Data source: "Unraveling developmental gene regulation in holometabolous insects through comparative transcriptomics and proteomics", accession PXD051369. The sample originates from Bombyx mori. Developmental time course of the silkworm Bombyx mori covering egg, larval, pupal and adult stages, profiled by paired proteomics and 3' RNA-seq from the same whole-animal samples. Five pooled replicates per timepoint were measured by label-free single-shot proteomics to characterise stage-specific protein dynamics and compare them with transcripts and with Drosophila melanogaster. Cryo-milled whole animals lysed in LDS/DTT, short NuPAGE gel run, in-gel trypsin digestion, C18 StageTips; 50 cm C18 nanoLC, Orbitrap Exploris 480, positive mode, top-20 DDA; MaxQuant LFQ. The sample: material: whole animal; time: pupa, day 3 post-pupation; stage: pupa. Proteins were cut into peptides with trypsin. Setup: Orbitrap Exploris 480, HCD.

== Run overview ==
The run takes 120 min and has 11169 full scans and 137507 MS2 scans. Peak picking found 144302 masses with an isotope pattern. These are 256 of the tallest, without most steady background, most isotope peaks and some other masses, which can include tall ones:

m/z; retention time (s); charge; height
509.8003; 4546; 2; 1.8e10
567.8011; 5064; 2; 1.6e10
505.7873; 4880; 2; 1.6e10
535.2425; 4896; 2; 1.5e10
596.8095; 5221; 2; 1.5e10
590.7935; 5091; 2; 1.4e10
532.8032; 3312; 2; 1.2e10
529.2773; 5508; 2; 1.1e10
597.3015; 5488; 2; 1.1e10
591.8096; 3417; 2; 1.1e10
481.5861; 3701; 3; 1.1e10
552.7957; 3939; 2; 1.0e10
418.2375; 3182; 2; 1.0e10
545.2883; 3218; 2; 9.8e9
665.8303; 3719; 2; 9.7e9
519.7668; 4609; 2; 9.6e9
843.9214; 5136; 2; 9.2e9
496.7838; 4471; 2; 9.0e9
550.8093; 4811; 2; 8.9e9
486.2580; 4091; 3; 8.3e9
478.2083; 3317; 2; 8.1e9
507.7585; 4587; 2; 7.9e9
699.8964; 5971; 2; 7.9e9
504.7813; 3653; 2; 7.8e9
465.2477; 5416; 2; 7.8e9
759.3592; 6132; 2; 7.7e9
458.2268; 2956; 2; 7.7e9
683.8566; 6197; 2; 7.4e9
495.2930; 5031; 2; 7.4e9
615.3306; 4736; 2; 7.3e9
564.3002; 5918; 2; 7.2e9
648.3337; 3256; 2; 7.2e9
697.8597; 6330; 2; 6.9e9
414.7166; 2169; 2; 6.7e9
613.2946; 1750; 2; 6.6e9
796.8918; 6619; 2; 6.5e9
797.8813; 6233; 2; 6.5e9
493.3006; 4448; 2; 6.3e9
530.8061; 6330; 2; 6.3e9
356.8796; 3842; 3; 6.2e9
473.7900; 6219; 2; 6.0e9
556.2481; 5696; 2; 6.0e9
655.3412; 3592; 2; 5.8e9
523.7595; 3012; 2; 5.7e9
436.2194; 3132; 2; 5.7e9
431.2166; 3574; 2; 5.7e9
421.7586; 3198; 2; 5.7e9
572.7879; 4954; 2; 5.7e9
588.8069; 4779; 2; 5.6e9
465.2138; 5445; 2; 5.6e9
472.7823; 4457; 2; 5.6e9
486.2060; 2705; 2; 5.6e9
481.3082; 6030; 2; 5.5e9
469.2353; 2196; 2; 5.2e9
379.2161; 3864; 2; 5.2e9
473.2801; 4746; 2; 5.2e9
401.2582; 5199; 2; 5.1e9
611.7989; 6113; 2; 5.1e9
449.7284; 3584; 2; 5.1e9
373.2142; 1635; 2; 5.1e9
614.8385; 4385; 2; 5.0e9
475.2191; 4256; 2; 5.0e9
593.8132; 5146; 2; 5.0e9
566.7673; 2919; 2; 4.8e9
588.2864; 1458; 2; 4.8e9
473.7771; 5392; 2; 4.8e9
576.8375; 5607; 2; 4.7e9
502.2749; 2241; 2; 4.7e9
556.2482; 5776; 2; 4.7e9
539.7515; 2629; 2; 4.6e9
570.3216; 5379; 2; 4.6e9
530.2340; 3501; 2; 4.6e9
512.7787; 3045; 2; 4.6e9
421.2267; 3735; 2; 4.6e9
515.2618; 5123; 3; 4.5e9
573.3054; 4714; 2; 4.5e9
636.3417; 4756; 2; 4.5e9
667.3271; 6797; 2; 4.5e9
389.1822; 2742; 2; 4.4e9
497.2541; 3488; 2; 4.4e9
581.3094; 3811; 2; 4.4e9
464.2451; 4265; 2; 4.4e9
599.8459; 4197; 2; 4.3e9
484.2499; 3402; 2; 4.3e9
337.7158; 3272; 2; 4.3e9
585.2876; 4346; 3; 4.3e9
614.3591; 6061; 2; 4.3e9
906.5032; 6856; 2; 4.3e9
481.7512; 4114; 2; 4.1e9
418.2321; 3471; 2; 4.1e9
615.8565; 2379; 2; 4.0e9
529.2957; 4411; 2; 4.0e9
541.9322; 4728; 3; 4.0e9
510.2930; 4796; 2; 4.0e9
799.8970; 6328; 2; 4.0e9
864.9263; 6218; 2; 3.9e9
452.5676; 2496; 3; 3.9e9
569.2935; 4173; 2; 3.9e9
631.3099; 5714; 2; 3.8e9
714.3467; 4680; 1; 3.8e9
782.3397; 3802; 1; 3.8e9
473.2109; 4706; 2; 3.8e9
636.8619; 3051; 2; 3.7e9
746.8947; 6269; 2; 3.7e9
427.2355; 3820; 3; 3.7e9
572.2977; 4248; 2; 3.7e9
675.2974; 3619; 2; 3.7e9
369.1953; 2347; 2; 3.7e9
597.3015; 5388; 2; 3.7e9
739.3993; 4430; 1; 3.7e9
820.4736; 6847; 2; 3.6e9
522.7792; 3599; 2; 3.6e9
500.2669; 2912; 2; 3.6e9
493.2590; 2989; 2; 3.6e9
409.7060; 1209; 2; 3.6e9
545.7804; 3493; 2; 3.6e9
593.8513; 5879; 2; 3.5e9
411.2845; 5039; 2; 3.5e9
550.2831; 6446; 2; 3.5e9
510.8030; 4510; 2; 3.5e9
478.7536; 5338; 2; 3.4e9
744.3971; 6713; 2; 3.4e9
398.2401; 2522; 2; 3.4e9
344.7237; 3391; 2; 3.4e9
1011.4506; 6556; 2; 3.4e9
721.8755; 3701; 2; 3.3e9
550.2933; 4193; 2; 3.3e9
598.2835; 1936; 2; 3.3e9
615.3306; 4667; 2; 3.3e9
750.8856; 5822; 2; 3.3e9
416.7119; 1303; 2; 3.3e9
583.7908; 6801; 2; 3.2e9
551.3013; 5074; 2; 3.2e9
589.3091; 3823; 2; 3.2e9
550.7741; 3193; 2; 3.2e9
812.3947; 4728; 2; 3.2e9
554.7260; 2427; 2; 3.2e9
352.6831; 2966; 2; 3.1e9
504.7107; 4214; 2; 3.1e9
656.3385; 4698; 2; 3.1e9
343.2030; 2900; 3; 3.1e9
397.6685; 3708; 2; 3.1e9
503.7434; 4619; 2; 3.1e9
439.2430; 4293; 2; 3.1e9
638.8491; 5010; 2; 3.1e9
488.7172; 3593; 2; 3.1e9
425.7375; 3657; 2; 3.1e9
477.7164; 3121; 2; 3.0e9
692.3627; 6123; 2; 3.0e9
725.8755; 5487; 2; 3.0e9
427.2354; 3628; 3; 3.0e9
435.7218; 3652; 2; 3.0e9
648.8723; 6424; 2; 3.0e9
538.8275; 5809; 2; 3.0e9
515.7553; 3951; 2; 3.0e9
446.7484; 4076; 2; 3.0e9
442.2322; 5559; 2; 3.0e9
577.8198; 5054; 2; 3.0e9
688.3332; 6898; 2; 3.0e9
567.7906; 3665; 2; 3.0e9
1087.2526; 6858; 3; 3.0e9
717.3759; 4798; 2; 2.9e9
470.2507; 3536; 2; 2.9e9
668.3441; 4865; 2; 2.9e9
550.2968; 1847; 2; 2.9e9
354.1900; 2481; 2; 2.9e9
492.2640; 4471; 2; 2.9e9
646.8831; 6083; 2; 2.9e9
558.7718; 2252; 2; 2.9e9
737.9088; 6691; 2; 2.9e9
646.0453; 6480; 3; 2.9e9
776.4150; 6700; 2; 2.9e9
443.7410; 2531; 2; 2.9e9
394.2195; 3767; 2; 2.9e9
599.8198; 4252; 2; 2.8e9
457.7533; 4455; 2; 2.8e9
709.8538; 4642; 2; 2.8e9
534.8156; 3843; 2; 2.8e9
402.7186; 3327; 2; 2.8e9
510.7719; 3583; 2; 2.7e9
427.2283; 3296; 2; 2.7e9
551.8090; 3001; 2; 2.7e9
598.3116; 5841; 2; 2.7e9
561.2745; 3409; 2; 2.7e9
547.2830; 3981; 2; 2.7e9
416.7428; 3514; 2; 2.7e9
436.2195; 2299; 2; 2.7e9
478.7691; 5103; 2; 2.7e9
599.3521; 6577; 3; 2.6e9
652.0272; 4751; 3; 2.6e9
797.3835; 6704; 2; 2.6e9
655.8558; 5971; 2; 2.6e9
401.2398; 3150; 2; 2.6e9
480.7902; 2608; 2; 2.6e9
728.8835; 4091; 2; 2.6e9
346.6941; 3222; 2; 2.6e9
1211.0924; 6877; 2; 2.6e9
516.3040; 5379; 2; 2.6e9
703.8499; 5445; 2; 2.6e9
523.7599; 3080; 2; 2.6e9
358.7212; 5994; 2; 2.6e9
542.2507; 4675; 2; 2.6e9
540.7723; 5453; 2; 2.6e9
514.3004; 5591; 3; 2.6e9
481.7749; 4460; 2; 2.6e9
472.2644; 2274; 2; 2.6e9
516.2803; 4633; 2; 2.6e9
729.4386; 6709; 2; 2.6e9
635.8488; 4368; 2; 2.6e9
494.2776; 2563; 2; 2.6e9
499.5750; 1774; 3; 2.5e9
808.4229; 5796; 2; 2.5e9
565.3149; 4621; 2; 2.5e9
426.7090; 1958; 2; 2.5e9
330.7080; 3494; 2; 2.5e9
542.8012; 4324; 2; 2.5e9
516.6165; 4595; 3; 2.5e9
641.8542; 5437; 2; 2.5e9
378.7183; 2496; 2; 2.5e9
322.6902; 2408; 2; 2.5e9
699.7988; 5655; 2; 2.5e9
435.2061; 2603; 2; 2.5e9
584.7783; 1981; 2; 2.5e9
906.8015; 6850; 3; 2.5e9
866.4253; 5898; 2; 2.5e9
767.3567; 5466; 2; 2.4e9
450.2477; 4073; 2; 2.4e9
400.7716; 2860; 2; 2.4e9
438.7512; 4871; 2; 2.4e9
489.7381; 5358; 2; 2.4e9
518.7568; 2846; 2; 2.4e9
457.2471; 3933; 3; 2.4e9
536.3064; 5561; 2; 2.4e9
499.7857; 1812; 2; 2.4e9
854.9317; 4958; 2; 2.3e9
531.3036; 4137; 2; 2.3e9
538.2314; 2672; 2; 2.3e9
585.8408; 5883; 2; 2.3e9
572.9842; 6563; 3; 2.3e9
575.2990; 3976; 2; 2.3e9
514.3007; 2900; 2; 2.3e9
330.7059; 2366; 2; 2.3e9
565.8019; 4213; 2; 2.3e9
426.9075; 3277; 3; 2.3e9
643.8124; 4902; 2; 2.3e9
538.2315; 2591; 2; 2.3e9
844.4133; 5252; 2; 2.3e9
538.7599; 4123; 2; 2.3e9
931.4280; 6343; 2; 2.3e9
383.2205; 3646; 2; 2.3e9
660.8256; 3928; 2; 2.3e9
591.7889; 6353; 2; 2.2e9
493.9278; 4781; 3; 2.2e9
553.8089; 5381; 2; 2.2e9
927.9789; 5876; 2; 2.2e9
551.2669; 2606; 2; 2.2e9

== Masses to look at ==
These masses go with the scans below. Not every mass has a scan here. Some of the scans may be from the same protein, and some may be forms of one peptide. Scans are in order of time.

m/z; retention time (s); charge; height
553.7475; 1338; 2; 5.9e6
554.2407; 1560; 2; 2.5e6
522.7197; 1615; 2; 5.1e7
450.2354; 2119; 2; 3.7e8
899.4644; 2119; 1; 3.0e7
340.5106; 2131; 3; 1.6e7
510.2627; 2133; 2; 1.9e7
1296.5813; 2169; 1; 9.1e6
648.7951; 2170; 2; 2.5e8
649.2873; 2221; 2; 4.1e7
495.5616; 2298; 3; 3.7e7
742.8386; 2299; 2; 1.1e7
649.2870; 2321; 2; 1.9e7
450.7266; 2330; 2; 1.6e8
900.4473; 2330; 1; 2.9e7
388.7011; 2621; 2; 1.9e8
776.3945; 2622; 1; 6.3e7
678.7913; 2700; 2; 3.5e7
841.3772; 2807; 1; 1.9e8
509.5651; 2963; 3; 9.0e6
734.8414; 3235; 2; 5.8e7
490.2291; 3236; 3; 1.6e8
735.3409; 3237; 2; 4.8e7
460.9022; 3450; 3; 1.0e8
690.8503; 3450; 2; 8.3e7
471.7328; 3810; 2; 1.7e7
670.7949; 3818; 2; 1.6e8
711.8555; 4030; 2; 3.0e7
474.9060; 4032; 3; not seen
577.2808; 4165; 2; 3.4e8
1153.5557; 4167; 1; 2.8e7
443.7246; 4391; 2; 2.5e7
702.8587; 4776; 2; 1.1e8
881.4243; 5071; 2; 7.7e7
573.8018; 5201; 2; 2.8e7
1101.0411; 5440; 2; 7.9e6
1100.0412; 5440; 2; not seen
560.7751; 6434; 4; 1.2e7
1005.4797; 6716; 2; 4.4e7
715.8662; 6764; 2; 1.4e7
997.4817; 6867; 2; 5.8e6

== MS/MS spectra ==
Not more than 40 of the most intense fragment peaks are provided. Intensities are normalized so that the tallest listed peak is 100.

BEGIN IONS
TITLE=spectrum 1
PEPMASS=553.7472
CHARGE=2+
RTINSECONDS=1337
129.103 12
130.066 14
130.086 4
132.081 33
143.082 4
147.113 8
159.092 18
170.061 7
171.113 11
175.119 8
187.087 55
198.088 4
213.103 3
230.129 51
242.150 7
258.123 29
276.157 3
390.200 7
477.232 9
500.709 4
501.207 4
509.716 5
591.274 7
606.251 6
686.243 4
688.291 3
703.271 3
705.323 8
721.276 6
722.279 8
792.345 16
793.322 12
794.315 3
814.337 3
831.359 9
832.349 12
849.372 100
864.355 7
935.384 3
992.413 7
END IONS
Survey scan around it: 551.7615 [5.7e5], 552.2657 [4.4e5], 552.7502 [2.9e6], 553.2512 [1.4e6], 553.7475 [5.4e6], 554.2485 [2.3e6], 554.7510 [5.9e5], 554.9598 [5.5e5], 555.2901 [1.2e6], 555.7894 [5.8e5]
Best candidate: AWGSNNSNEK
Confidence: almost certain
Not ruled out: n/a
Peak identities: 849.372 is y8, 230.129 is a2, 258.123 is b2, 159.092 is imm. W, 792.345 is y7, 832.349 is y8-NH3, 129.103 is y1-H2O, 831.359 is y8-H2O, 477.232 is y4, 705.323 is y6, 147.113 is y1, 390.200 is y3, 591.274 is y5, 509.716 is y9-NH3++, 130.086 is y1-NH3, 688.291 is y6-NH3, 276.157 is y2

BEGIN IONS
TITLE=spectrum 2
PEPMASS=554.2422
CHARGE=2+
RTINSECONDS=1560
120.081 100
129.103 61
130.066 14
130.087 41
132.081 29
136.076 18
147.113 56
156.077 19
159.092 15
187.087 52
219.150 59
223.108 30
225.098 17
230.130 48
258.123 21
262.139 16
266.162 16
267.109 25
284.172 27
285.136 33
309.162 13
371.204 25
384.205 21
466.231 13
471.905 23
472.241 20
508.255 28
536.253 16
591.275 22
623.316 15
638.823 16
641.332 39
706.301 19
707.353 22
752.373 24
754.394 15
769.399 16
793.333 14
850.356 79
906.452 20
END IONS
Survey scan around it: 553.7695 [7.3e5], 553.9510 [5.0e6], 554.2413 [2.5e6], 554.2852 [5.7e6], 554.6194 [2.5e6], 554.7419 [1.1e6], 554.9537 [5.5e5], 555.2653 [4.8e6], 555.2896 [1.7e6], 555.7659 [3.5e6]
Compared with scan 1, the neutral mass is about 0.99 Da heavier. Shared peaks include that scan's b2, y1 and y5. Moved by the same mass: scan 1's y6 to 706.301, y7 to 793.333, y8 to 850.356.
Best candidate: AWGSN(deam)NSNEK
Confidence: highly likely
Not ruled out: n/a
Peak identities: 850.356 is y8, 129.103 is y1-H2O, 147.113 is y1, 230.130 is a2, 130.087 is y1-NH3, 591.275 is y5, 258.123 is b2, 706.301 is y6, 159.092 is imm. W, 793.333 is y7

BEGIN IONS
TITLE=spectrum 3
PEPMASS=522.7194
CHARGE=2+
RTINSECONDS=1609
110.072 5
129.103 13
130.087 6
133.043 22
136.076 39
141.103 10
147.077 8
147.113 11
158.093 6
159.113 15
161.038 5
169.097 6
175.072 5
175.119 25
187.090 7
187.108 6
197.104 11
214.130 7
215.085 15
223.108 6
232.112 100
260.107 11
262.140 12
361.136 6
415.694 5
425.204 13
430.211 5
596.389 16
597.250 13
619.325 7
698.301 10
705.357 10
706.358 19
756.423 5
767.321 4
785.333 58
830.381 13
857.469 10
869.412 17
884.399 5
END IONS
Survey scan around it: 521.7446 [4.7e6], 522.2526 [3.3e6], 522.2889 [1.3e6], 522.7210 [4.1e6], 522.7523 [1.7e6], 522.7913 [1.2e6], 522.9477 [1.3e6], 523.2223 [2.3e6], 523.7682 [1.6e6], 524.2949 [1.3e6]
Best candidate: C(cam)VSTGDYDK
Confidence: almost certain
Not ruled out: n/a
Peak identities: 232.112 is a2, 785.333 is y7, 136.076 is imm. Y, 133.043 is a1, 159.113 is int. VS-CO, 425.204 is y3, 597.250 is y5, 129.103 is y1-H2O, 262.140 is y2, 260.107 is b2, 147.113 is y1, 698.301 is y6, 169.097 is int. VS-H2O, 187.108 is int. VS, 361.136 is int. STGD, 130.087 is y1-NH3, 884.399 is y8, 767.321 is y7-H2O

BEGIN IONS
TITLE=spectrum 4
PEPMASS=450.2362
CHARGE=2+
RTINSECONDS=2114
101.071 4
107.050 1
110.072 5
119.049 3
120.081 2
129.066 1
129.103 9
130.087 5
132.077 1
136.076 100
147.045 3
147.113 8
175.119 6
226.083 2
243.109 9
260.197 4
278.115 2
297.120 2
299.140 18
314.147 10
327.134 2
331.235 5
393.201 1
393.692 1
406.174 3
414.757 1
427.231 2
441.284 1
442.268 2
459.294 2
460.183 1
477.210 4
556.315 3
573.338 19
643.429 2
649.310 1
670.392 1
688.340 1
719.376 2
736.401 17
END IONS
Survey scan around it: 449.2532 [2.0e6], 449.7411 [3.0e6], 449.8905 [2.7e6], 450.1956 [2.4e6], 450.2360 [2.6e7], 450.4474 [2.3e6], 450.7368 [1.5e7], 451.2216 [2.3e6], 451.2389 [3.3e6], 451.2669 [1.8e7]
Best candidate: YYNQALK
Confidence: almost certain
Not ruled out: n/a
Peak identities: 136.076 is imm. Y, 573.338 is y5, 299.140 is a2, 736.401 is y6, 314.147 is int. NQA, 243.109 is int. NQ, 129.103 is y1-H2O, 147.113 is y1, 130.087 is y1-NH3, 331.235 is y3, 101.071 is imm. Q, 260.197 is y2, 477.210 is int. YNQA, 556.315 is y5-NH3, 406.174 is int. YNQ, 442.268 is y4-NH3, 459.294 is y4, 427.231 is int. NQAL, 327.134 is b2, 719.376 is y6-NH3, 278.115 is int. YN, 441.284 is y4-H2O

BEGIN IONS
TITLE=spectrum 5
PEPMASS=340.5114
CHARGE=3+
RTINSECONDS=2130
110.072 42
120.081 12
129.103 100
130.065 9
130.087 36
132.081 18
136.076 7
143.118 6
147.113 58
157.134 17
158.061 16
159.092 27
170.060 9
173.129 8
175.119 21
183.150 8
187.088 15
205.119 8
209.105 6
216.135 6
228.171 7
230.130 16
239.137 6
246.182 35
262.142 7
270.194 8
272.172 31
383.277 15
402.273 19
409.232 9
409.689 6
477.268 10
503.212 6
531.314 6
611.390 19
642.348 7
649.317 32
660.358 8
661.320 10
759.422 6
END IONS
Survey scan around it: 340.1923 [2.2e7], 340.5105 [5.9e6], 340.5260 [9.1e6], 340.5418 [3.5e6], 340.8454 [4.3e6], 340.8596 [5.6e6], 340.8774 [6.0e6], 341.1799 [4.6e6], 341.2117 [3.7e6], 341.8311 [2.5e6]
Best candidate: LAWGDSKDK
Confidence: almost certain
Not ruled out: n/a
Peak identities: 129.103 is y1-H2O, 147.113 is y1, 130.087 is y1-NH3, 649.317 is y6, 159.092 is imm. W, 157.134 is a2, 230.130 is y4-H2O++, 477.268 is y4, 262.142 is y2, 409.689 is y7-NH3++, 239.137 is y4++
Probable second peptide in the scan: MKVEEGVVK, 3+, precursor 340.19. Ions: 246.182 is y2, 402.273 is y4, 531.314 is y5, 660.358 is y6, 759.422 is y7

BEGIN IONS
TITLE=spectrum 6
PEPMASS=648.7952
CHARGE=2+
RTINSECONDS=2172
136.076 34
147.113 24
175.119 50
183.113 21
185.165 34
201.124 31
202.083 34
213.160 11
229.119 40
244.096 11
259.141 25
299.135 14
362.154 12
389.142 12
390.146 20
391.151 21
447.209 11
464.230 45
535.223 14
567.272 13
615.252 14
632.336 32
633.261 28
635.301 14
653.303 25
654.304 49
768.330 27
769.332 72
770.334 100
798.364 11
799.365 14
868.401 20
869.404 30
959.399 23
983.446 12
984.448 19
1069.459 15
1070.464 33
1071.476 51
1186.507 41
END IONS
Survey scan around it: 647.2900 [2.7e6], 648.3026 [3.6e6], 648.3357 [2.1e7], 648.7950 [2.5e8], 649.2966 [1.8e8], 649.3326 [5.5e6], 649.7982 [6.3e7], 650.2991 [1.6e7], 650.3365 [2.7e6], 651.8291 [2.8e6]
Best candidate: LDSNVDSYNNR
Confidence: highly likely
Not ruled out: n/a
Peak identities: 175.119 is y1, 229.119 is b2, 136.076 is imm. Y, 201.124 is a2, 768.330 is y6, 653.303 is y5, 635.301 is y5-H2O

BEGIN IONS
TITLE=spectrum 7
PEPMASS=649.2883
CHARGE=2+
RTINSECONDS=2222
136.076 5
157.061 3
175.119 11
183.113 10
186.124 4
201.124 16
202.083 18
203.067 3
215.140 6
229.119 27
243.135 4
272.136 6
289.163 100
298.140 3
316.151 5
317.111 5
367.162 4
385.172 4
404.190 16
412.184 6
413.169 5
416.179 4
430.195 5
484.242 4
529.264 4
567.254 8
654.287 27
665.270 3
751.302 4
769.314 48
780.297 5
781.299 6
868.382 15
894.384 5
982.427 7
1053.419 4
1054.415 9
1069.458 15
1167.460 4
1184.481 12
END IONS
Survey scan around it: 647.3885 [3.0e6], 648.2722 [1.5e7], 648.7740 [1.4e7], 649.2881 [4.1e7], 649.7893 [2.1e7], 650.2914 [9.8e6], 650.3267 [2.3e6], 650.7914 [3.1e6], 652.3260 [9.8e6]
Against scan 6, this peptide measures about 0.99 Da heavier. Shared peaks include scan 6's b2 and y1. Moved by the same mass: scan 6's y5 to 654.287, y6 to 769.314.
Best candidate: LDSNVDSYN(deam)NR
Confidence: almost certain
Not ruled out: n/a
Peak identities: 289.163 is y2, 769.314 is y6, 654.287 is y5, 229.119 is b2, 202.083 is int. SN, 201.124 is a2, 404.190 is y3, 1069.458 is y9, 868.382 is y7, 1184.481 is y10, 175.119 is y1, 567.254 is y4, 982.427 is y8, 272.136 is y2-NH3, 412.184 is b4-H2O, 430.195 is b4, 413.169 is b4-NH3, 316.151 is b3, 894.384 is b8, 317.111 is int. DSN, 136.076 is imm. Y, 416.179 is int. DSNV, 1167.460 is y10-NH3, 751.302 is y6-H2O, 529.264 is b5, 298.140 is b3-H2O, 203.067 is int. DS

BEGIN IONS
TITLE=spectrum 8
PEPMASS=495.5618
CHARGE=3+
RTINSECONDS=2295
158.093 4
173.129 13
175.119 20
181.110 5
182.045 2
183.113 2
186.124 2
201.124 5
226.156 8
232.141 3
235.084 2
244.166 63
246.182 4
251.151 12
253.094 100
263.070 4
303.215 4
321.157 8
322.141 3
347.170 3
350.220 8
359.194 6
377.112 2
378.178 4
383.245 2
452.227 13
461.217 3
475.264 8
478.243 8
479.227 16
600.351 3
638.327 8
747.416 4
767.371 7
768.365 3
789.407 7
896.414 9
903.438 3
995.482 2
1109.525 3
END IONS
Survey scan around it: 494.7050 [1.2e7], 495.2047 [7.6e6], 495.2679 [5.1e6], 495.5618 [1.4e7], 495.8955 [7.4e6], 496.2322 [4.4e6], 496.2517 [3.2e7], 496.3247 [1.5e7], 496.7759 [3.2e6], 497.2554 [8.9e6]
Best candidate: LDM(ox)NVEEYGDRK
Confidence: highly likely
Not ruled out: n/a
Peak identities: 896.414 is y7, 638.327 is y5, 475.264 is y4, 767.371 is y6, 201.124 is a2, 303.215 is y2, 1109.525 is y9, 995.482 is y8

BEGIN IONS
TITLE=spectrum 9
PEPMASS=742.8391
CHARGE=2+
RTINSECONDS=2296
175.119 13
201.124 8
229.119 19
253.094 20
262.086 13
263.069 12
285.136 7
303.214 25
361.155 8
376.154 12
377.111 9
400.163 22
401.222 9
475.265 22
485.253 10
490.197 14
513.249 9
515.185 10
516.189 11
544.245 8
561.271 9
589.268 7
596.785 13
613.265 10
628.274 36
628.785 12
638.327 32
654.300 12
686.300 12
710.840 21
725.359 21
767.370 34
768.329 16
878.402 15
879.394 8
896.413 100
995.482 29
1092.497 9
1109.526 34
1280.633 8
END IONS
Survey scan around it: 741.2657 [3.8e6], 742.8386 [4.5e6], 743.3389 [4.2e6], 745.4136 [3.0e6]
Same neutral mass as scan 8, at another charge and at about the same time. Recurring here: that scan's y2, y4, y5, y6, y7, y8 and y9.
Best candidate: LDM(ox)NVEEYGDRK
Confidence: almost certain
Not ruled out: n/a
Peak identities: 896.413 is y7, 1109.526 is y9, 767.370 is y6, 638.327 is y5, 995.482 is y8, 303.214 is y2, 475.265 is y4, 710.840 is prec-CH4SO++, 229.119 is b2, 878.402 is y7-H2O, 490.197 is b4, 596.785 is y10-CH4SO++, 262.086 is int. M(ox)N, 376.154 is b3, 628.785 is y10++, 263.069 is int. DM(ox), 686.300 is y11++, 654.300 is y11-CH4SO++, 377.111 is int. DM(ox)N, 1092.497 is y9-NH3, 561.271 is a5, 201.124 is a2, 361.155 is int. M(ox)NV, 879.394 is y7-NH3, 589.268 is b5

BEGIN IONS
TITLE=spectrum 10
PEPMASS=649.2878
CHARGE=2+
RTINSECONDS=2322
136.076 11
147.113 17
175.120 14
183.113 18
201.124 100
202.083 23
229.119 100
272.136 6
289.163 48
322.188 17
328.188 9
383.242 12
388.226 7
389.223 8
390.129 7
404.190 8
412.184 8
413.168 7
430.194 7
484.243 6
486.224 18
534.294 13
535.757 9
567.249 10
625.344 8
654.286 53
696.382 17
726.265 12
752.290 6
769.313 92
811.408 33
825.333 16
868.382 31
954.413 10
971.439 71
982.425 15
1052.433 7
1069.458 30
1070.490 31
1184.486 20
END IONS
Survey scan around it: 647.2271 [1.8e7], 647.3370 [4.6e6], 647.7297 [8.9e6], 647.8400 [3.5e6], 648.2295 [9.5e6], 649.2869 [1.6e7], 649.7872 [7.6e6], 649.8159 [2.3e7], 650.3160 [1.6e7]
Same precursor as scan 7, but 2 min later. The peaks in common include scan 7's y3, y4, y5, y6, y7, y8, y9 and y10.
Best candidate: LDSNVDSYN(deam)NR
Confidence: almost certain
Not ruled out: n/a
Peak identities: 201.124 is a2, 229.119 is b2, 769.313 is y6, 654.286 is y5, 289.163 is y2, 868.382 is y7, 1069.458 is y9, 202.083 is int. SN, 1184.486 is y10, 982.425 is y8, 175.120 is y1, 136.076 is imm. Y, 567.249 is y4, 412.184 is b4-H2O, 404.190 is y3, 413.168 is b4-NH3, 1052.433 is y9-NH3, 430.194 is b4, 272.136 is y2-NH3, 752.290 is y6-NH3

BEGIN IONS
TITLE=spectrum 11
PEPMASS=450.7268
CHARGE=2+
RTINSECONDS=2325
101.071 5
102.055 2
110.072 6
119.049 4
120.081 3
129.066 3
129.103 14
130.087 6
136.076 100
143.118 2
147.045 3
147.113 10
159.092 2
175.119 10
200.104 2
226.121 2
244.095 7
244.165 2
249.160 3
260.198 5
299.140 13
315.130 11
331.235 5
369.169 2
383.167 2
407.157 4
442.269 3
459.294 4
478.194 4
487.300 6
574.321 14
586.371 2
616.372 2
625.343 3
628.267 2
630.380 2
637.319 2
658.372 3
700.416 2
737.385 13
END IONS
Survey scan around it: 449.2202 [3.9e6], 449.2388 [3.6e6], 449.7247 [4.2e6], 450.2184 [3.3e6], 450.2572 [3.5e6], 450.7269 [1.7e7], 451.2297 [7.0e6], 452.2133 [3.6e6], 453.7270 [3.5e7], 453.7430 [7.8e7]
Best candidate: YYDQALK
Confidence: almost certain
Not ruled out: n/a
Peak identities: 136.076 is imm. Y, 574.321 is y5, 129.103 is y1-H2O, 737.385 is y6, 299.140 is a2, 315.130 is int. DQA, 147.113 is y1, 244.095 is int. DQ, 130.087 is y1-NH3, 260.198 is y2, 101.071 is imm. Q, 331.235 is y3, 478.194 is int. YDQA, 459.294 is y4, 407.157 is int. YDQ, 442.269 is y4-NH3, 200.104 is int. QA

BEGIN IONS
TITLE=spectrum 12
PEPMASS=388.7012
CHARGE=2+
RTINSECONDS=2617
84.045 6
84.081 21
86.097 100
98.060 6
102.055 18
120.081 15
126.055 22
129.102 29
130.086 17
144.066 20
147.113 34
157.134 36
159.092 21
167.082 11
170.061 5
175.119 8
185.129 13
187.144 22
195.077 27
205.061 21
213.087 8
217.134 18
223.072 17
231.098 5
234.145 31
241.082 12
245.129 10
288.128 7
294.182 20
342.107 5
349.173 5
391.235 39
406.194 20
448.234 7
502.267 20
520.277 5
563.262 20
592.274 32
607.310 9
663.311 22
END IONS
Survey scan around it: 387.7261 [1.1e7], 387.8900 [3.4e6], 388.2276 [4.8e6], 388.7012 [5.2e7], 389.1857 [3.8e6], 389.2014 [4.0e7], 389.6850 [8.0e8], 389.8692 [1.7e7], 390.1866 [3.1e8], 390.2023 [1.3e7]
Relative to scan 5, this peptide measures about 243.12 Da lighter. Recurring here: scan 5's y1. Moved by the same mass: that scan's y4 to 234.145 (y2 here), y6 to 406.194 (y4 here).
Best candidate: LAWGDSK
Confidence: almost certain
Not ruled out: n/a
Peak identities: 86.097 is imm. L/I, 157.134 is a2, 147.113 is y1, 592.274 is y5, 234.145 is y2, 129.102 is y1-H2O, 663.311 is y6, 159.092 is imm. W, 84.081 is imm. K-NH3, 406.194 is y4, 130.086 is y1-NH3, 185.129 is b2, 288.128 is y5-NH3++, 349.173 is y3

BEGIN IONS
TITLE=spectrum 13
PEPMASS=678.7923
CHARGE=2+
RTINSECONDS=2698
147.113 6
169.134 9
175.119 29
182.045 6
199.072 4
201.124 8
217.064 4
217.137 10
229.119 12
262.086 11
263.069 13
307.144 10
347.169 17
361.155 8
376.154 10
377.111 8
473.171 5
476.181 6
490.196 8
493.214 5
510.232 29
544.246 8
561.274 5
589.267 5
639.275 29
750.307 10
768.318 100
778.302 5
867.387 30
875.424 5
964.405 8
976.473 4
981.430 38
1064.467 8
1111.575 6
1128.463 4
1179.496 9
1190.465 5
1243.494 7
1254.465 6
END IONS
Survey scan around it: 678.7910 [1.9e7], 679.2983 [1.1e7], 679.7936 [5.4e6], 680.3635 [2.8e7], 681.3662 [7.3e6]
Compared with scan 8, this peptide measures about 128.09 Da lighter. Shifted by that mass: that scan's y2 to 175.119 (y1 here), y4 to 347.169 (y3 here), y5 to 510.232 (y4 here), y6 to 639.275 (y5 here), y7 to 768.318 (y6 here).
Best candidate: LDM(ox)NVEEYGDR
Confidence: almost certain
Not ruled out: n/a
Peak identities: 768.318 is y6, 981.430 is y8, 867.387 is y7, 175.119 is y1, 639.275 is y5, 510.232 is y4, 347.169 is y3, 263.069 is int. DM(ox), 229.119 is b2, 262.086 is int. M(ox)N, 750.307 is y6-H2O, 376.154 is b3, 1179.496 is y10-CH4SO, 377.111 is int. DM(ox)N, 1064.467 is y9-CH4SO, 490.196 is b4, 201.124 is a2, 361.155 is int. M(ox)NV, 964.405 is y8-NH3, 1243.494 is y10, 476.181 is int. DM(ox)NV, 561.274 is a5, 473.171 is b4-NH3, 589.267 is b5, 1128.463 is y9

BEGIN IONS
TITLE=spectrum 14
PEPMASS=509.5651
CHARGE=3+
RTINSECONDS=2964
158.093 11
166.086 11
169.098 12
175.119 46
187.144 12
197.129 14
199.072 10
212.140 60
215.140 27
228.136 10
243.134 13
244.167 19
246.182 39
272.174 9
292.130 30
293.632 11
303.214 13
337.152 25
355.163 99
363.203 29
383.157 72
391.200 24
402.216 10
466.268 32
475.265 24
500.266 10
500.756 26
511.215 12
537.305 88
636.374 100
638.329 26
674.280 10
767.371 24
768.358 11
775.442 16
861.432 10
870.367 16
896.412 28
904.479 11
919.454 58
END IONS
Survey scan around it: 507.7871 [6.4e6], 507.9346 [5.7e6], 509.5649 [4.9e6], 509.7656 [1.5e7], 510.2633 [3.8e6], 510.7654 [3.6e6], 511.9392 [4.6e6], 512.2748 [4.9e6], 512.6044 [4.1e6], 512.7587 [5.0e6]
Best candidate: (ac)-LDM(ox)NVEEYGDRK
Confidence: less likely
Not ruled out: n/a
Peak identities: 896.412 is y7, 638.329 is y5, 475.265 is y4, 767.371 is y6, 243.134 is a2, 303.214 is y2

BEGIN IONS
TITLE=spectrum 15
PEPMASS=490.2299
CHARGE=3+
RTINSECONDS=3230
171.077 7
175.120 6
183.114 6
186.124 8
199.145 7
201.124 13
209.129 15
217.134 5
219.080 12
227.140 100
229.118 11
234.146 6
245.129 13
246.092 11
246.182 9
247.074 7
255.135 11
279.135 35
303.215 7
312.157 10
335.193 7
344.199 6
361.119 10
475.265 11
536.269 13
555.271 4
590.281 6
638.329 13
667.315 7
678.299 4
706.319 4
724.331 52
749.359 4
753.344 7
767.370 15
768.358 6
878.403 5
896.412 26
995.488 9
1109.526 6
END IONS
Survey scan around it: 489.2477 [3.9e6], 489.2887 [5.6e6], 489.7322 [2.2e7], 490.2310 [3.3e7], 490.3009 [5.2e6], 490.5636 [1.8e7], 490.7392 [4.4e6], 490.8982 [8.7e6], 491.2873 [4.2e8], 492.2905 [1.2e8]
Relative to scan 8, this peptide measures about 16.00 Da lighter. Shared peaks include that scan's y2, y4, y5, y6, y7, y8 and y9.
Best candidate: LDMNVEEYGDRK
Confidence: almost certain
Not ruled out: n/a
Peak identities: 896.412 is y7, 767.370 is y6, 201.124 is a2, 638.329 is y5, 229.118 is b2, 475.265 is y4, 361.119 is int. DMN, 995.488 is y8, 303.215 is y2, 1109.526 is y9, 878.403 is y7-H2O, 555.271 is y9++, 678.299 is y11++, 749.359 is y6-H2O

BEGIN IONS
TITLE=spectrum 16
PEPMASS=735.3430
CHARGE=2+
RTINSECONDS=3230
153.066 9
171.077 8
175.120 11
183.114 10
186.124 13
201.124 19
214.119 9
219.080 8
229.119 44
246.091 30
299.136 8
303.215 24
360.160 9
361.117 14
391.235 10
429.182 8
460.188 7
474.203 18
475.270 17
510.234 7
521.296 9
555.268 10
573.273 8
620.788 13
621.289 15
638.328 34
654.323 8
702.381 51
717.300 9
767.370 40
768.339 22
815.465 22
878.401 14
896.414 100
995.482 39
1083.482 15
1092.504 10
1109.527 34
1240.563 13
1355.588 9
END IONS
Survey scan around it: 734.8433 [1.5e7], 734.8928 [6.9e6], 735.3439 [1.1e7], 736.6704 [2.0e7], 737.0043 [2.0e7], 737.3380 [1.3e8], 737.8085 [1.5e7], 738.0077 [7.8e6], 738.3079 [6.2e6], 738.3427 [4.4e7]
Best candidate: LDMNVEEYGDRK isolated at M+1
Confidence: almost certain
Not ruled out: n/a
Peak identities: 896.414 is y7, 229.119 is b2, 767.370 is y6, 995.482 is y8, 1109.527 is y9, 638.328 is y5, 246.091 is int. MN, 303.215 is y2, 201.124 is a2, 474.203 is b4, 621.289 is y10++ isotope, 361.117 is int. DMN, 878.401 is y7-H2O, 186.124 is int. NV-CO, 1240.563 is y10, 620.788 is y10++, 555.268 is y9++, 1092.504 is y9-NH3, 1355.588 is y11, 360.160 is b3, 214.119 is int. NV, 573.273 is b5, 460.188 is int. DMNV

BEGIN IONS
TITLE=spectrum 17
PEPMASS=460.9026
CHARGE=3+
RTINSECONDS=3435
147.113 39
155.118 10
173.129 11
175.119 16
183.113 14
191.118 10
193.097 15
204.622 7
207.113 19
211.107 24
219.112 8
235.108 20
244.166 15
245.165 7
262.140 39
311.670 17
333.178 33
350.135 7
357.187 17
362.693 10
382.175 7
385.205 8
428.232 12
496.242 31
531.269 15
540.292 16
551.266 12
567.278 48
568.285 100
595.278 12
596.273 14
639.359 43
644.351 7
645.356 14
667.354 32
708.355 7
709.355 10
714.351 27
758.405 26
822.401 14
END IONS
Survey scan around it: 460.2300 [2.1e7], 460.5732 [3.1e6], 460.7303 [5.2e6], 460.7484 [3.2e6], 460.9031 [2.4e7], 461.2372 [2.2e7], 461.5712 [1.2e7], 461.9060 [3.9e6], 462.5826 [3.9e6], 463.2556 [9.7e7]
Best candidate: AREPNVFAYADK
Confidence: almost certain
Not ruled out: n/a
Peak identities: 568.285 is b5, 567.278 is y5, 639.359 is a6, 262.140 is y2, 147.113 is y1, 333.178 is y3, 667.354 is b6, 496.242 is y4, 714.351 is y6, 235.108 is int. AY, 207.113 is int. AY-CO, 357.187 is b3, 540.292 is a5, 219.112 is b4-NH3++, 350.135 is int. YAD, 382.175 is int. FAY

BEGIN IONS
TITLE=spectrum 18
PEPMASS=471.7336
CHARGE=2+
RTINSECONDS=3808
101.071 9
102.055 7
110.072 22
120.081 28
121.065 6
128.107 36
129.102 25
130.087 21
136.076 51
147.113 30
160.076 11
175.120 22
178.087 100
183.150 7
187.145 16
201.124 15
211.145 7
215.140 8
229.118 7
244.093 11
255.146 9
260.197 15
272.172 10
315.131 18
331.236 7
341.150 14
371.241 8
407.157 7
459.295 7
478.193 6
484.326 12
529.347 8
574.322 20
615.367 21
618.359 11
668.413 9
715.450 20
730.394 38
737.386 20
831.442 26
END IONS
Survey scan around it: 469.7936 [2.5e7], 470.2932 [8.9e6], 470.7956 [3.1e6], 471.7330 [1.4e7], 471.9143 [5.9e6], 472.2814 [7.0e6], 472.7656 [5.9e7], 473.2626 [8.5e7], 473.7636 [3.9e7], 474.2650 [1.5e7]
Relative to scan 11, the neutral mass is about 42.01 Da heavier. Recurring here: that scan's y1, y2, y3, y4, y5 and y6.
Best candidate: (ac)-YYDQALK
Confidence: highly likely
Not ruled out: n/a
Peak identities: 178.087 is a1, 136.076 is imm. Y, 147.113 is y1, 129.102 is y1-H2O, 130.087 is y1-NH3, 737.386 is y6, 574.322 is y5, 315.131 is int. DQA, 260.197 is y2, 341.150 is a2, 101.071 is imm. Q, 331.236 is y3, 407.157 is int. YDQ, 459.295 is y4, 478.193 is int. YDQA

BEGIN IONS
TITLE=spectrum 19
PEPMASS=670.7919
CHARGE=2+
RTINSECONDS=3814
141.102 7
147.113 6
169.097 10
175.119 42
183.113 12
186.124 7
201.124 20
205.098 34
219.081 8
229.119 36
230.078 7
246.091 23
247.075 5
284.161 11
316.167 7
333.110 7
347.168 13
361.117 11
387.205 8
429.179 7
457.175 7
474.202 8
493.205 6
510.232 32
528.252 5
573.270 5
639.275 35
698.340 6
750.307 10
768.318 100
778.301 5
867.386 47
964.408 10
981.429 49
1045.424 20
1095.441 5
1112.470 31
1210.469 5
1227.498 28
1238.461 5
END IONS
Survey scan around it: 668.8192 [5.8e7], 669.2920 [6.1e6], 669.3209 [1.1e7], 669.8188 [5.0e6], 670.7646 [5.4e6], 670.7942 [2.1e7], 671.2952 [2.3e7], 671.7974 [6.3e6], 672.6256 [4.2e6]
Against scan 13, this peptide measures about 16.00 Da lighter. Recurring here: that scan's b2, y1, y3, y4, y5, y6, y7 and y8. Moved by the same mass: scan 13's b4 to 474.202, b5 to 573.270, y9 to 1112.470, y10 to 1227.498.
Best candidate: LDMNVEEYGDR
Confidence: almost certain
Not ruled out: n/a
Peak identities: 768.318 is y6, 981.429 is y8, 867.386 is y7, 175.119 is y1, 229.119 is b2, 639.275 is y5, 510.232 is y4, 1112.470 is y9, 1227.498 is y10, 246.091 is int. MN, 201.124 is a2, 347.168 is y3, 361.117 is int. DMN, 750.307 is y6-H2O, 964.408 is y8-NH3, 219.081 is int. DM-CO, 474.202 is b4, 457.175 is b4-NH3, 493.205 is y4-NH3, 247.075 is int. DM, 573.270 is b5, 1095.441 is y9-NH3, 1210.469 is y10-NH3

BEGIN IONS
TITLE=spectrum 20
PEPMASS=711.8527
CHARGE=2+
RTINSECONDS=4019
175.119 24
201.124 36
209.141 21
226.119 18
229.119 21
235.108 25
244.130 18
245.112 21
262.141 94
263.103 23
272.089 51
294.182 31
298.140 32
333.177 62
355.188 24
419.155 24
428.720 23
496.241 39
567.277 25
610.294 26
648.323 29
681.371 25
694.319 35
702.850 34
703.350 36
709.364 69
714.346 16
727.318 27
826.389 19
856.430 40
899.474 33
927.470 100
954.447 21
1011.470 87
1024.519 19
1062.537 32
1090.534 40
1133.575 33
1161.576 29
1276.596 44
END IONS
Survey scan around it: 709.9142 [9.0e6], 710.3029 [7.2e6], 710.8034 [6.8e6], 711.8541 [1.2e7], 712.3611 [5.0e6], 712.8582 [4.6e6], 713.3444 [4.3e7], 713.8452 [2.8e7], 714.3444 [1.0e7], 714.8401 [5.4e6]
Best candidate: (ac)-AREPNVFAYADK
Confidence: about even
Not ruled out: n/a
Peak identities: 927.470 is b8, 262.141 is y2, 709.364 is b6, 333.177 is y3, 1276.596 is b11, 856.430 is b7, 1090.534 is b9, 496.241 is y4, 703.350 is prec-NH3++, 702.850 is prec-H2O++, 899.474 is a8, 1133.575 is a10, 1062.537 is a9, 1161.576 is b10, 610.294 is b5, 681.371 is a6, 567.277 is y5, 235.108 is int. AY, 355.188 is b6++, 428.720 is b7++, 245.112 is y2-NH3, 1024.519 is y9, 244.130 is y2-H2O, 714.346 is y6

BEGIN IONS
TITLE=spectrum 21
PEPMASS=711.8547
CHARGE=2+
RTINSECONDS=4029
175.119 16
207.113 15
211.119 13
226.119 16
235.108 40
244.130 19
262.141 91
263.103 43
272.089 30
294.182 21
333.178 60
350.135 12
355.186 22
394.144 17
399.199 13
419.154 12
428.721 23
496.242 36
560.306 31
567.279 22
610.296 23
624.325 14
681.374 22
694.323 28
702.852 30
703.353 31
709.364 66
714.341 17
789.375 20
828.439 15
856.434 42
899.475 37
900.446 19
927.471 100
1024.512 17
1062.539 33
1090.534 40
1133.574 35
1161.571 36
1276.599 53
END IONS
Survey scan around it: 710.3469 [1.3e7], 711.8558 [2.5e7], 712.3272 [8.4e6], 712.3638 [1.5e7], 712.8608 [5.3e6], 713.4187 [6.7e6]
Best candidate: (ac)-AREPNVFAYADK
Confidence: about even
Not ruled out: n/a
Peak identities: 927.471 is b8, 262.141 is y2, 709.364 is b6, 333.178 is y3, 1276.599 is b11, 856.434 is b7, 1090.534 is b9, 235.108 is int. AY, 899.475 is a8, 1161.571 is b10, 1133.574 is a10, 1062.539 is a9, 703.353 is prec-H2O++ isotope, 702.852 is prec-H2O++, 610.296 is b5, 428.721 is b7++, 567.279 is y5, 355.186 is b6++, 681.374 is a6, 244.130 is y2-H2O, 714.341 is y6, 1024.512 is y9, 828.439 is a7, 207.113 is int. AY-CO, 399.199 is b3, 350.135 is int. YAD

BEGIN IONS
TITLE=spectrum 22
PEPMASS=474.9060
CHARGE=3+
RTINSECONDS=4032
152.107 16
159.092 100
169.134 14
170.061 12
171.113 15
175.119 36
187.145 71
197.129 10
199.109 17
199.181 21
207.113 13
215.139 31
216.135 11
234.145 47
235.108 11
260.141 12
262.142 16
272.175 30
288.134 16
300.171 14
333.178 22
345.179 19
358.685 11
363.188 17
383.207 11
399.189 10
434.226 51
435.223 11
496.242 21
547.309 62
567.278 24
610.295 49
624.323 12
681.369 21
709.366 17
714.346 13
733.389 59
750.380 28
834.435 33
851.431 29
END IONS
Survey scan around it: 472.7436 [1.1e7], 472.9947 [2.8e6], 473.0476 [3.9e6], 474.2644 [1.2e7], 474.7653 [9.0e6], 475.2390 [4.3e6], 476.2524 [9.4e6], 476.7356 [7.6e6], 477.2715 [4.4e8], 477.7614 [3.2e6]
Compared with scan 17, the neutral mass is about 42.01 Da heavier. Shared peaks include that scan's y2, y3, y5 and y6. Moved by the same mass: that scan's b5 to 610.295, b6 to 709.366.
Best candidate: (ac)-AREPNVFAYADK
Confidence: about even
Not ruled out: n/a
Peak identities: 610.295 is b5, 567.278 is y5, 333.178 is y3, 681.369 is a6, 709.366 is b6, 262.142 is y2, 714.346 is y6

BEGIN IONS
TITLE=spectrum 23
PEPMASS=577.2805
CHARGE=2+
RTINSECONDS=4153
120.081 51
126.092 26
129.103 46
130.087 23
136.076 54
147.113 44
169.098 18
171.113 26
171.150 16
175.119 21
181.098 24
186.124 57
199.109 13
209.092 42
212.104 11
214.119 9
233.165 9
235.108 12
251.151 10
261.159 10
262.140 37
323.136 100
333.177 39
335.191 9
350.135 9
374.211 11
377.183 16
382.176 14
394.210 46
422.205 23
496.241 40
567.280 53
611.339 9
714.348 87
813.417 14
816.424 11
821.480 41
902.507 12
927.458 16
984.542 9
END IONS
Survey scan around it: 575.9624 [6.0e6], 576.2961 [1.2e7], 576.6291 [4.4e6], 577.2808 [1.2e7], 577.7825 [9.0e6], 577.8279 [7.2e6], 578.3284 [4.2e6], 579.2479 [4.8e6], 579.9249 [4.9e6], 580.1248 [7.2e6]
Relative to scan 17, the neutral mass is about 227.14 Da lighter. The peaks in common include scan 17's y1, y2, y3, y4, y5 and y6.
Best candidate: EPNVFAYADK
Confidence: almost certain
Not ruled out: n/a
Peak identities: 323.136 is b3-H2O, 714.348 is y6, 186.124 is int. NV-CO, 136.076 is imm. Y, 567.280 is y5, 120.081 is imm. F, 129.103 is y1-H2O, 147.113 is y1, 209.092 is b2-H2O, 496.241 is y4, 333.177 is y3, 262.140 is y2, 130.087 is y1-NH3, 422.205 is b4-H2O, 927.458 is y8, 813.417 is y7, 382.176 is int. FAY, 199.109 is a2, 235.108 is int. AY, 212.104 is int. PN, 350.135 is int. YAD, 214.119 is int. NV

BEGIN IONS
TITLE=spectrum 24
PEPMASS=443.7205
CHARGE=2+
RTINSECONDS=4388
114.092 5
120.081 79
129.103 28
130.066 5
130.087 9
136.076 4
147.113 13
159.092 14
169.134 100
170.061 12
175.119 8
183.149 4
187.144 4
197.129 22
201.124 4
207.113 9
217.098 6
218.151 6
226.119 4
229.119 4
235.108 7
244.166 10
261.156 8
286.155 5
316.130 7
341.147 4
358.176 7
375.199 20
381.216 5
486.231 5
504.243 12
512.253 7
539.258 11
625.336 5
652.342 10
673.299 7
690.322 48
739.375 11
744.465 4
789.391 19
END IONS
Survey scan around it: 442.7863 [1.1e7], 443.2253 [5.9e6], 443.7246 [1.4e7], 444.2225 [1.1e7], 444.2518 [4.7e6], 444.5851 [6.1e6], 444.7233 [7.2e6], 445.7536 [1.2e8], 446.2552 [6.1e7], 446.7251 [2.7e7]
Best candidate: PVWENNK
Confidence: highly likely
Not ruled out: n/a
Peak identities: 169.134 is a2, 690.322 is y5, 129.103 is y1-H2O, 197.129 is b2, 375.199 is y3, 789.391 is y6, 159.092 is imm. W, 147.113 is y1, 504.243 is y4, 130.087 is y1-NH3, 261.156 is y2, 673.299 is y5-NH3, 316.130 is int. WE, 358.176 is y3-NH3, 512.253 is b4, 486.231 is y4-H2O, 286.155 is int. VW

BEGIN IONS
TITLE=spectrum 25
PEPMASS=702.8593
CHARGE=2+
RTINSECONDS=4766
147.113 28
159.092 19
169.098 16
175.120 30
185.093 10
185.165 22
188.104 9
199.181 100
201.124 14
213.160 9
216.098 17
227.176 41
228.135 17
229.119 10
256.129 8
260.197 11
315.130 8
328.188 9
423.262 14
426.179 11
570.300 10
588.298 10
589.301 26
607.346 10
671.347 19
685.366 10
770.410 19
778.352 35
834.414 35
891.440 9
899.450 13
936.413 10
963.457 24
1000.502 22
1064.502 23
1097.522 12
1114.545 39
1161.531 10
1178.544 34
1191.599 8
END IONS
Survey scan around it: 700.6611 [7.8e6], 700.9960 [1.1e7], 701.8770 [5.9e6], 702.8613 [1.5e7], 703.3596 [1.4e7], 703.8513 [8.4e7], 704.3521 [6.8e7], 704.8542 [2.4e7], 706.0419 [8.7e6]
Best candidate: ILNTEYTM(ox)YLK
Confidence: almost certain
Not ruled out: n/a
Peak identities: 199.181 is a2, 227.176 is b2, 1114.545 is y9-CH4SO, 834.414 is y6, 1178.544 is y9, 147.113 is y1, 963.457 is y7, 1064.502 is y8, 1000.502 is y8-CH4SO, 671.347 is y5, 770.410 is y6-CH4SO, 216.098 is int. NT, 228.135 is int. LN, 423.262 is y3, 899.450 is y7-CH4SO, 260.197 is y2, 570.300 is y4, 607.346 is y5-CH4SO, 1161.531 is y9-NH3, 188.104 is int. NT-CO

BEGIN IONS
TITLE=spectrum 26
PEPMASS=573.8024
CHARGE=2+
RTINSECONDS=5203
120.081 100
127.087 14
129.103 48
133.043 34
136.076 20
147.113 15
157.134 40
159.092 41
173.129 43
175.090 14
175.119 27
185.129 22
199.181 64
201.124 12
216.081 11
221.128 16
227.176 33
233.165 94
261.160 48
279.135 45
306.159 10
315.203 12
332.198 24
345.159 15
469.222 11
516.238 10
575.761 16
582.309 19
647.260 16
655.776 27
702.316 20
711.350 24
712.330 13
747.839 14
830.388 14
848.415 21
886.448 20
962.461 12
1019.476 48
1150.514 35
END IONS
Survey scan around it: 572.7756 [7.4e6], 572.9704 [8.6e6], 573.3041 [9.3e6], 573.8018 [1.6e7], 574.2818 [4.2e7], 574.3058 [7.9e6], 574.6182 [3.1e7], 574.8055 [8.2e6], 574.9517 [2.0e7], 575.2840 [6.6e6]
Best candidate: FIPVWENNK
Confidence: less likely
Not ruled out: n/a
Peak identities: 120.081 is imm. F, 233.165 is a2, 261.160 is b2, 129.103 is y1-H2O, 159.092 is imm. W, 886.448 is b7, 147.113 is y1
Probable second peptide in the scan: ILALC(cam)MGNHELYMR, 3+, precursor 574.28. Ions: 175.119 is y1, 227.176 is b2, 306.159 is y2, 469.222 is y3, 582.309 is y4, 711.350 is y5, 1019.476 is y8, 1150.514 is y9

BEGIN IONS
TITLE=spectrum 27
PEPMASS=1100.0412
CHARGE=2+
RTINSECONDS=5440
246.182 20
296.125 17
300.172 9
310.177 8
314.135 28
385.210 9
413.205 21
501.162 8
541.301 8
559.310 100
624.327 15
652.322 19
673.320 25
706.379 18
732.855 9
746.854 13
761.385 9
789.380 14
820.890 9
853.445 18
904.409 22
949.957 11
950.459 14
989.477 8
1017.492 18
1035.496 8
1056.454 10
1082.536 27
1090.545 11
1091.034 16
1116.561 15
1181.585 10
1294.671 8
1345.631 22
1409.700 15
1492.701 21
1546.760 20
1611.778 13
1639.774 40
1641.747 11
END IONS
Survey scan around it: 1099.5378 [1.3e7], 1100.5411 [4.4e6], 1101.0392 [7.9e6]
Best candidate: LWSAGHHDIVNDFFPSEVK isolated at M+1
Confidence: almost certain
Not ruled out: n/a
Peak identities: 559.310 is y5, 1639.774 is b14, 314.135 is int. PSE, 673.320 is b12++, 904.409 is b8, 1345.631 is b12, 413.205 is int. PSEV, 1492.701 is b13, 246.182 is y2, 1546.760 is y13, 652.322 is b6, 1017.492 is b9, 706.379 is y6, 853.445 is y7, 296.125 is int. PSE-H2O, 1091.034 is prec-NH3++, 1116.561 is b10, 1409.700 is y12, 624.327 is a6, 789.380 is b7, 950.459 is y8-H2O, 746.854 is b13++, 1611.778 is a14, 1090.545 is prec-H2O++, 949.957 is y17++, 1181.585 is y10, 300.172 is b2, 761.385 is a7, 1294.671 is y11, 541.301 is y5-H2O

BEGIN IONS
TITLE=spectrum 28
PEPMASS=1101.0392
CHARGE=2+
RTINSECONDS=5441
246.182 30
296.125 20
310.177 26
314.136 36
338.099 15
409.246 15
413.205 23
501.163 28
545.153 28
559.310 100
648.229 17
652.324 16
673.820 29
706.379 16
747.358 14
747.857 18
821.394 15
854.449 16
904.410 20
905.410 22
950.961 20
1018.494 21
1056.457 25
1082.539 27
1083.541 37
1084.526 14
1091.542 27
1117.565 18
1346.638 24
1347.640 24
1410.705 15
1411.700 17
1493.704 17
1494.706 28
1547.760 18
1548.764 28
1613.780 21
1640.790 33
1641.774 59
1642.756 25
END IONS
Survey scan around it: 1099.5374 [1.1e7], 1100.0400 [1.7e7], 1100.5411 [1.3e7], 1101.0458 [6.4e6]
Best candidate: LWSAGHHDIVN(deam)DFFPSEVK isolated at M+2
Confidence: more likely than not
Not ruled out: n/a
Peak identities: 559.310 is y5, 1640.790 is b14, 246.182 is y2, 673.820 is b12++, 1548.764 is y13 isotope, 1494.706 is b13 isotope, 1091.542 is prec-NH3++, 1347.640 is b12 isotope, 1346.638 is b12, 905.410 is b8 isotope, 1018.494 is b18-NH3++, 904.410 is b8, 1547.760 is y13, 747.857 is b13++ isotope, 1493.704 is b13, 1411.700 is y12 isotope, 652.324 is b6, 706.379 is y6, 1410.705 is y12, 747.358 is b13++

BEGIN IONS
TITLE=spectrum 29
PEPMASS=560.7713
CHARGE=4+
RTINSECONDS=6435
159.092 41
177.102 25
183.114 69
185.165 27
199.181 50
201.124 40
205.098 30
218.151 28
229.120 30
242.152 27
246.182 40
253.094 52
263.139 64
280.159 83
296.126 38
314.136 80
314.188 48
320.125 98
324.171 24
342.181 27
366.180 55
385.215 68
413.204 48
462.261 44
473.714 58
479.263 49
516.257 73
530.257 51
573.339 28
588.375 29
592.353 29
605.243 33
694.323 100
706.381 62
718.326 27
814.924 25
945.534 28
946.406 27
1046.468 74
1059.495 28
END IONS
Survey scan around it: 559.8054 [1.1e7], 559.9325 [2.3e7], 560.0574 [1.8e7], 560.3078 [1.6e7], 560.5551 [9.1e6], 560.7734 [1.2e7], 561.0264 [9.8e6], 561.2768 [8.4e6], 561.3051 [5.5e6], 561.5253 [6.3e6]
Best candidate: (ac)-LWSAGHHDIVNDFFPSEVK
Confidence: less likely
Not ruled out: n/a
Peak identities: 694.323 is b6, 280.159 is y5++, 314.136 is int. PSE, 516.257 is y13+++, 706.381 is y6, 473.714 is b8++, 366.180 is int. HDI, 530.257 is b9++, 314.188 is a2, 413.204 is int. PSEV, 462.261 is y4, 159.092 is imm. W, 246.182 is y2, 296.126 is int. PSE-H2O, 1059.495 is b9, 342.181 is b2, 946.406 is b8, 324.171 is b2-H2O

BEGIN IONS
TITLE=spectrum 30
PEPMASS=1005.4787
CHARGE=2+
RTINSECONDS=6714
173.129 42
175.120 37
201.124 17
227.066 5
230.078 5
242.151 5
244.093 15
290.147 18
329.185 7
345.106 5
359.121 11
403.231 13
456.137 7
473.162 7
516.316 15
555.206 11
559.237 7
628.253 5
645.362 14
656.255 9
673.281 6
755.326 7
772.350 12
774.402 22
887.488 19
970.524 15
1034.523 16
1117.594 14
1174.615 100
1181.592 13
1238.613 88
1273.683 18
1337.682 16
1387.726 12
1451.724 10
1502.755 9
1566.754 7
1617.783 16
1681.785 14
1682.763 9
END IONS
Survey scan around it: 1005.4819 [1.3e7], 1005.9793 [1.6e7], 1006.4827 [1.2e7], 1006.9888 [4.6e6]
Best candidate: SLQDDNVGFM(ox)IEELIDR
Confidence: almost certain
Not ruled out: n/a
Peak identities: 1174.615 is y10-CH4SO, 1238.613 is y10, 173.129 is a2, 175.120 is y1, 774.402 is y6, 887.488 is y7, 290.147 is y2, 1273.683 is y11-CH4SO, 201.124 is b2, 1617.783 is y14-CH4SO, 1034.523 is y8, 1337.682 is y11, 970.524 is y8-CH4SO, 516.316 is y4, 244.093 is int. QD, 1117.594 is y9-CH4SO, 645.362 is y5, 1681.785 is y14, 1181.592 is y9, 403.231 is y3, 772.350 is b7, 1387.726 is y12-CH4SO, 359.121 is int. QDD, 1451.724 is y12, 1502.755 is y13-CH4SO, 656.255 is b6-NH3, 559.237 is b5, 329.185 is b3, 473.162 is int. QDDN, 755.326 is b7-NH3, 1566.754 is y13, 673.281 is b6, 230.078 is int. DN, 242.151 is int. LQ, 345.106 is int. DDN

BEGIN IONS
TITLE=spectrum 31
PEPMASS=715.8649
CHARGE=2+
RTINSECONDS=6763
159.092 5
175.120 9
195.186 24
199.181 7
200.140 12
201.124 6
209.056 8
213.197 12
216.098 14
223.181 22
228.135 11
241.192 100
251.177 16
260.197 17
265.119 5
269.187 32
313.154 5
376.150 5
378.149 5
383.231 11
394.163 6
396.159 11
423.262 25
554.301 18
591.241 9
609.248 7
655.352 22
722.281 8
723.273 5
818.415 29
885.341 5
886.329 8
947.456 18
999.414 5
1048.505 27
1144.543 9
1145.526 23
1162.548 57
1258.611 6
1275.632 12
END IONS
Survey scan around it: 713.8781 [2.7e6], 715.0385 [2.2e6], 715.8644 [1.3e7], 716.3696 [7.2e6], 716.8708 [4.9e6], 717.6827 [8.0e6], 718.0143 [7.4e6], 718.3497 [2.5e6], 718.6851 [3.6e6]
Best candidate: (ac)-ILNTEYTMYLK
Confidence: more likely than not
Not ruled out: n/a
Peak identities: 241.192 is a2, 1162.548 is y9, 269.187 is b2, 818.415 is y6, 1048.505 is y8, 423.262 is y3, 1145.526 is y9-NH3, 655.352 is y5, 554.301 is y4, 947.456 is y7, 260.197 is y2, 251.177 is b2-H2O, 216.098 is int. NT, 1275.632 is y10, 200.140 is int. LN-CO, 228.135 is int. LN, 383.231 is b3, 396.159 is int. YTM, 1144.543 is y9-H2O, 1258.611 is y10-NH3, 394.163 is int. TEY, 265.119 is int. YT, 376.150 is int. TEY-H2O, 378.149 is int. YTM-H2O

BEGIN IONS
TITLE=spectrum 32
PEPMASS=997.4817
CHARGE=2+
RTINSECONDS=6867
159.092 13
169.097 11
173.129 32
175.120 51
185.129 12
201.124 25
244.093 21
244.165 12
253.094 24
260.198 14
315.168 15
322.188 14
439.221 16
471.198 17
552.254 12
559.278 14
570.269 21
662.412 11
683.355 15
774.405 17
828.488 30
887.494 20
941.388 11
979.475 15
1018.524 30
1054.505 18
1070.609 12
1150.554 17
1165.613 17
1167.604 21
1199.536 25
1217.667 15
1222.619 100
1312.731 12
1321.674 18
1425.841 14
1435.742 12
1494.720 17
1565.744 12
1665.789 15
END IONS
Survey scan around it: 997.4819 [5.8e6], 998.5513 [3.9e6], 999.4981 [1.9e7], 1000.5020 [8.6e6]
Relative to scan 30, this peptide measures about 15.99 Da lighter. Shared peaks include scan 30's b2, y1, y6 and y7. Moved by the same mass: scan 30's y8 to 1018.524, y9 to 1165.613, y10 to 1222.619, y11 to 1321.674, y12 to 1435.742.
Best candidate: SLQDDNVGFMIEELIDR
Confidence: almost certain
Not ruled out: n/a
Peak identities: 1222.619 is y10, 175.120 is y1, 173.129 is a2, 1018.524 is y8, 201.124 is b2, 244.093 is int. QD, 887.494 is y7, 1321.674 is y11, 1165.613 is y9, 774.405 is y6, 1665.789 is y14, 1435.742 is y12

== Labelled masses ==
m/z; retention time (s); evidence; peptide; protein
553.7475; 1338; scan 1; AWGSNNSNEK; PPBP2
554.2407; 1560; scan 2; AWGSN(deam)NSNEK; PPBP2
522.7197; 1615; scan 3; C(cam)VSTGDYDK; PPBP2
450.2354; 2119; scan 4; YYNQALK; PPBP2
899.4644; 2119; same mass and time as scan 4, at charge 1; YYNQALK; PPBP2
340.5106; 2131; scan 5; LAWGDSKDK; PPBP2
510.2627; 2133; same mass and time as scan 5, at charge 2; LAWGDSKDK; PPBP2
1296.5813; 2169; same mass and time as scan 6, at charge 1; LDSNVDSYNNR; PPBP2
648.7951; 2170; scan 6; LDSNVDSYNNR; PPBP2
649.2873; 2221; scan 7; LDSNVDSYN(deam)NR; PPBP2
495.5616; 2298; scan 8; LDM(ox)NVEEYGDRK; PPBP2
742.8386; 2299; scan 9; LDM(ox)NVEEYGDRK; PPBP2
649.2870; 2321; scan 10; LDSNVDSYN(deam)NR; PPBP2
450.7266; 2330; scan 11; YYDQALK; PPBP2 (or a close relative)
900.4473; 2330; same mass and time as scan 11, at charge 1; YYDQALK; PPBP2 (or a close relative)
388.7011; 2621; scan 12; LAWGDSK; PPBP2
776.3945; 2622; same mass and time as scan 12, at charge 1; LAWGDSK; PPBP2
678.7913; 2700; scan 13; LDM(ox)NVEEYGDR; PPBP2
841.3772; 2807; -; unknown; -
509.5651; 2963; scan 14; (ac)-LDM(ox)NVEEYGDRK (only a guess); PPBP2, if the peptide is right
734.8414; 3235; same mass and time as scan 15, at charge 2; LDMNVEEYGDRK; PPBP2
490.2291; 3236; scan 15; LDMNVEEYGDRK; PPBP2
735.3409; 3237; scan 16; LDMNVEEYGDRK isolated at M+1; PPBP2
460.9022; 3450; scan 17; AREPNVFAYADK; PPBP2
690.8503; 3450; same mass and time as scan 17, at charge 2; AREPNVFAYADK; PPBP2
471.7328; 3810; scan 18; (ac)-YYDQALK; PPBP2 (or a close relative)
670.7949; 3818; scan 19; LDMNVEEYGDR; PPBP2
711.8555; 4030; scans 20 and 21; (ac)-AREPNVFAYADK (only a guess); PPBP2, if the peptide is right
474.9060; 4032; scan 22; (ac)-AREPNVFAYADK (uncertain); PPBP2, if the peptide is right
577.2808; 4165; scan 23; EPNVFAYADK; PPBP2
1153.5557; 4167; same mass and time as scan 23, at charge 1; EPNVFAYADK; PPBP2
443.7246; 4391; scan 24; PVWENNK; PPBP2
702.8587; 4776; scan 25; ILNTEYTM(ox)YLK; PPBP2
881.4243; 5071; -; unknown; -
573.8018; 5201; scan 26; FIPVWENNK (only a guess); PPBP2, if the peptide is right
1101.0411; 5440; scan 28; LWSAGHHDIVN(deam)DFFPSEVK isolated at M+2 (uncertain); PPBP2, if the peptide is right
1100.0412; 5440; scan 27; LWSAGHHDIVNDFFPSEVK isolated at M+1; PPBP2
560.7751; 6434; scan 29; (ac)-LWSAGHHDIVNDFFPSEVK (only a guess); PPBP2, if the peptide is right
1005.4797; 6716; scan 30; SLQDDNVGFM(ox)IEELIDR; PPBP2
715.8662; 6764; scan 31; (ac)-ILNTEYTMYLK (uncertain); PPBP2, if the peptide is right
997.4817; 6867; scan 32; SLQDDNVGFMIEELIDR; PPBP2

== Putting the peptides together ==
- Scans 1, 2, 3, 4, 5, 6, 7, 8, 9, 10, 11, 12, 13, 15, 16, 17, 18, 19, 23, 24, 25, 27, 30 and 32: 15 peptides of Paralytic peptide binding protein 2 (PPBP2, B5BSX5). These scans cover residues 198-206, 213-229, 233-263, 277-303, 314-320 and 325-357 of its 421 residues. 1 of the peptides could also come from a close relative. Scans 14, 20, 21, 22, 26, 28, 29 and 31 may belong here too.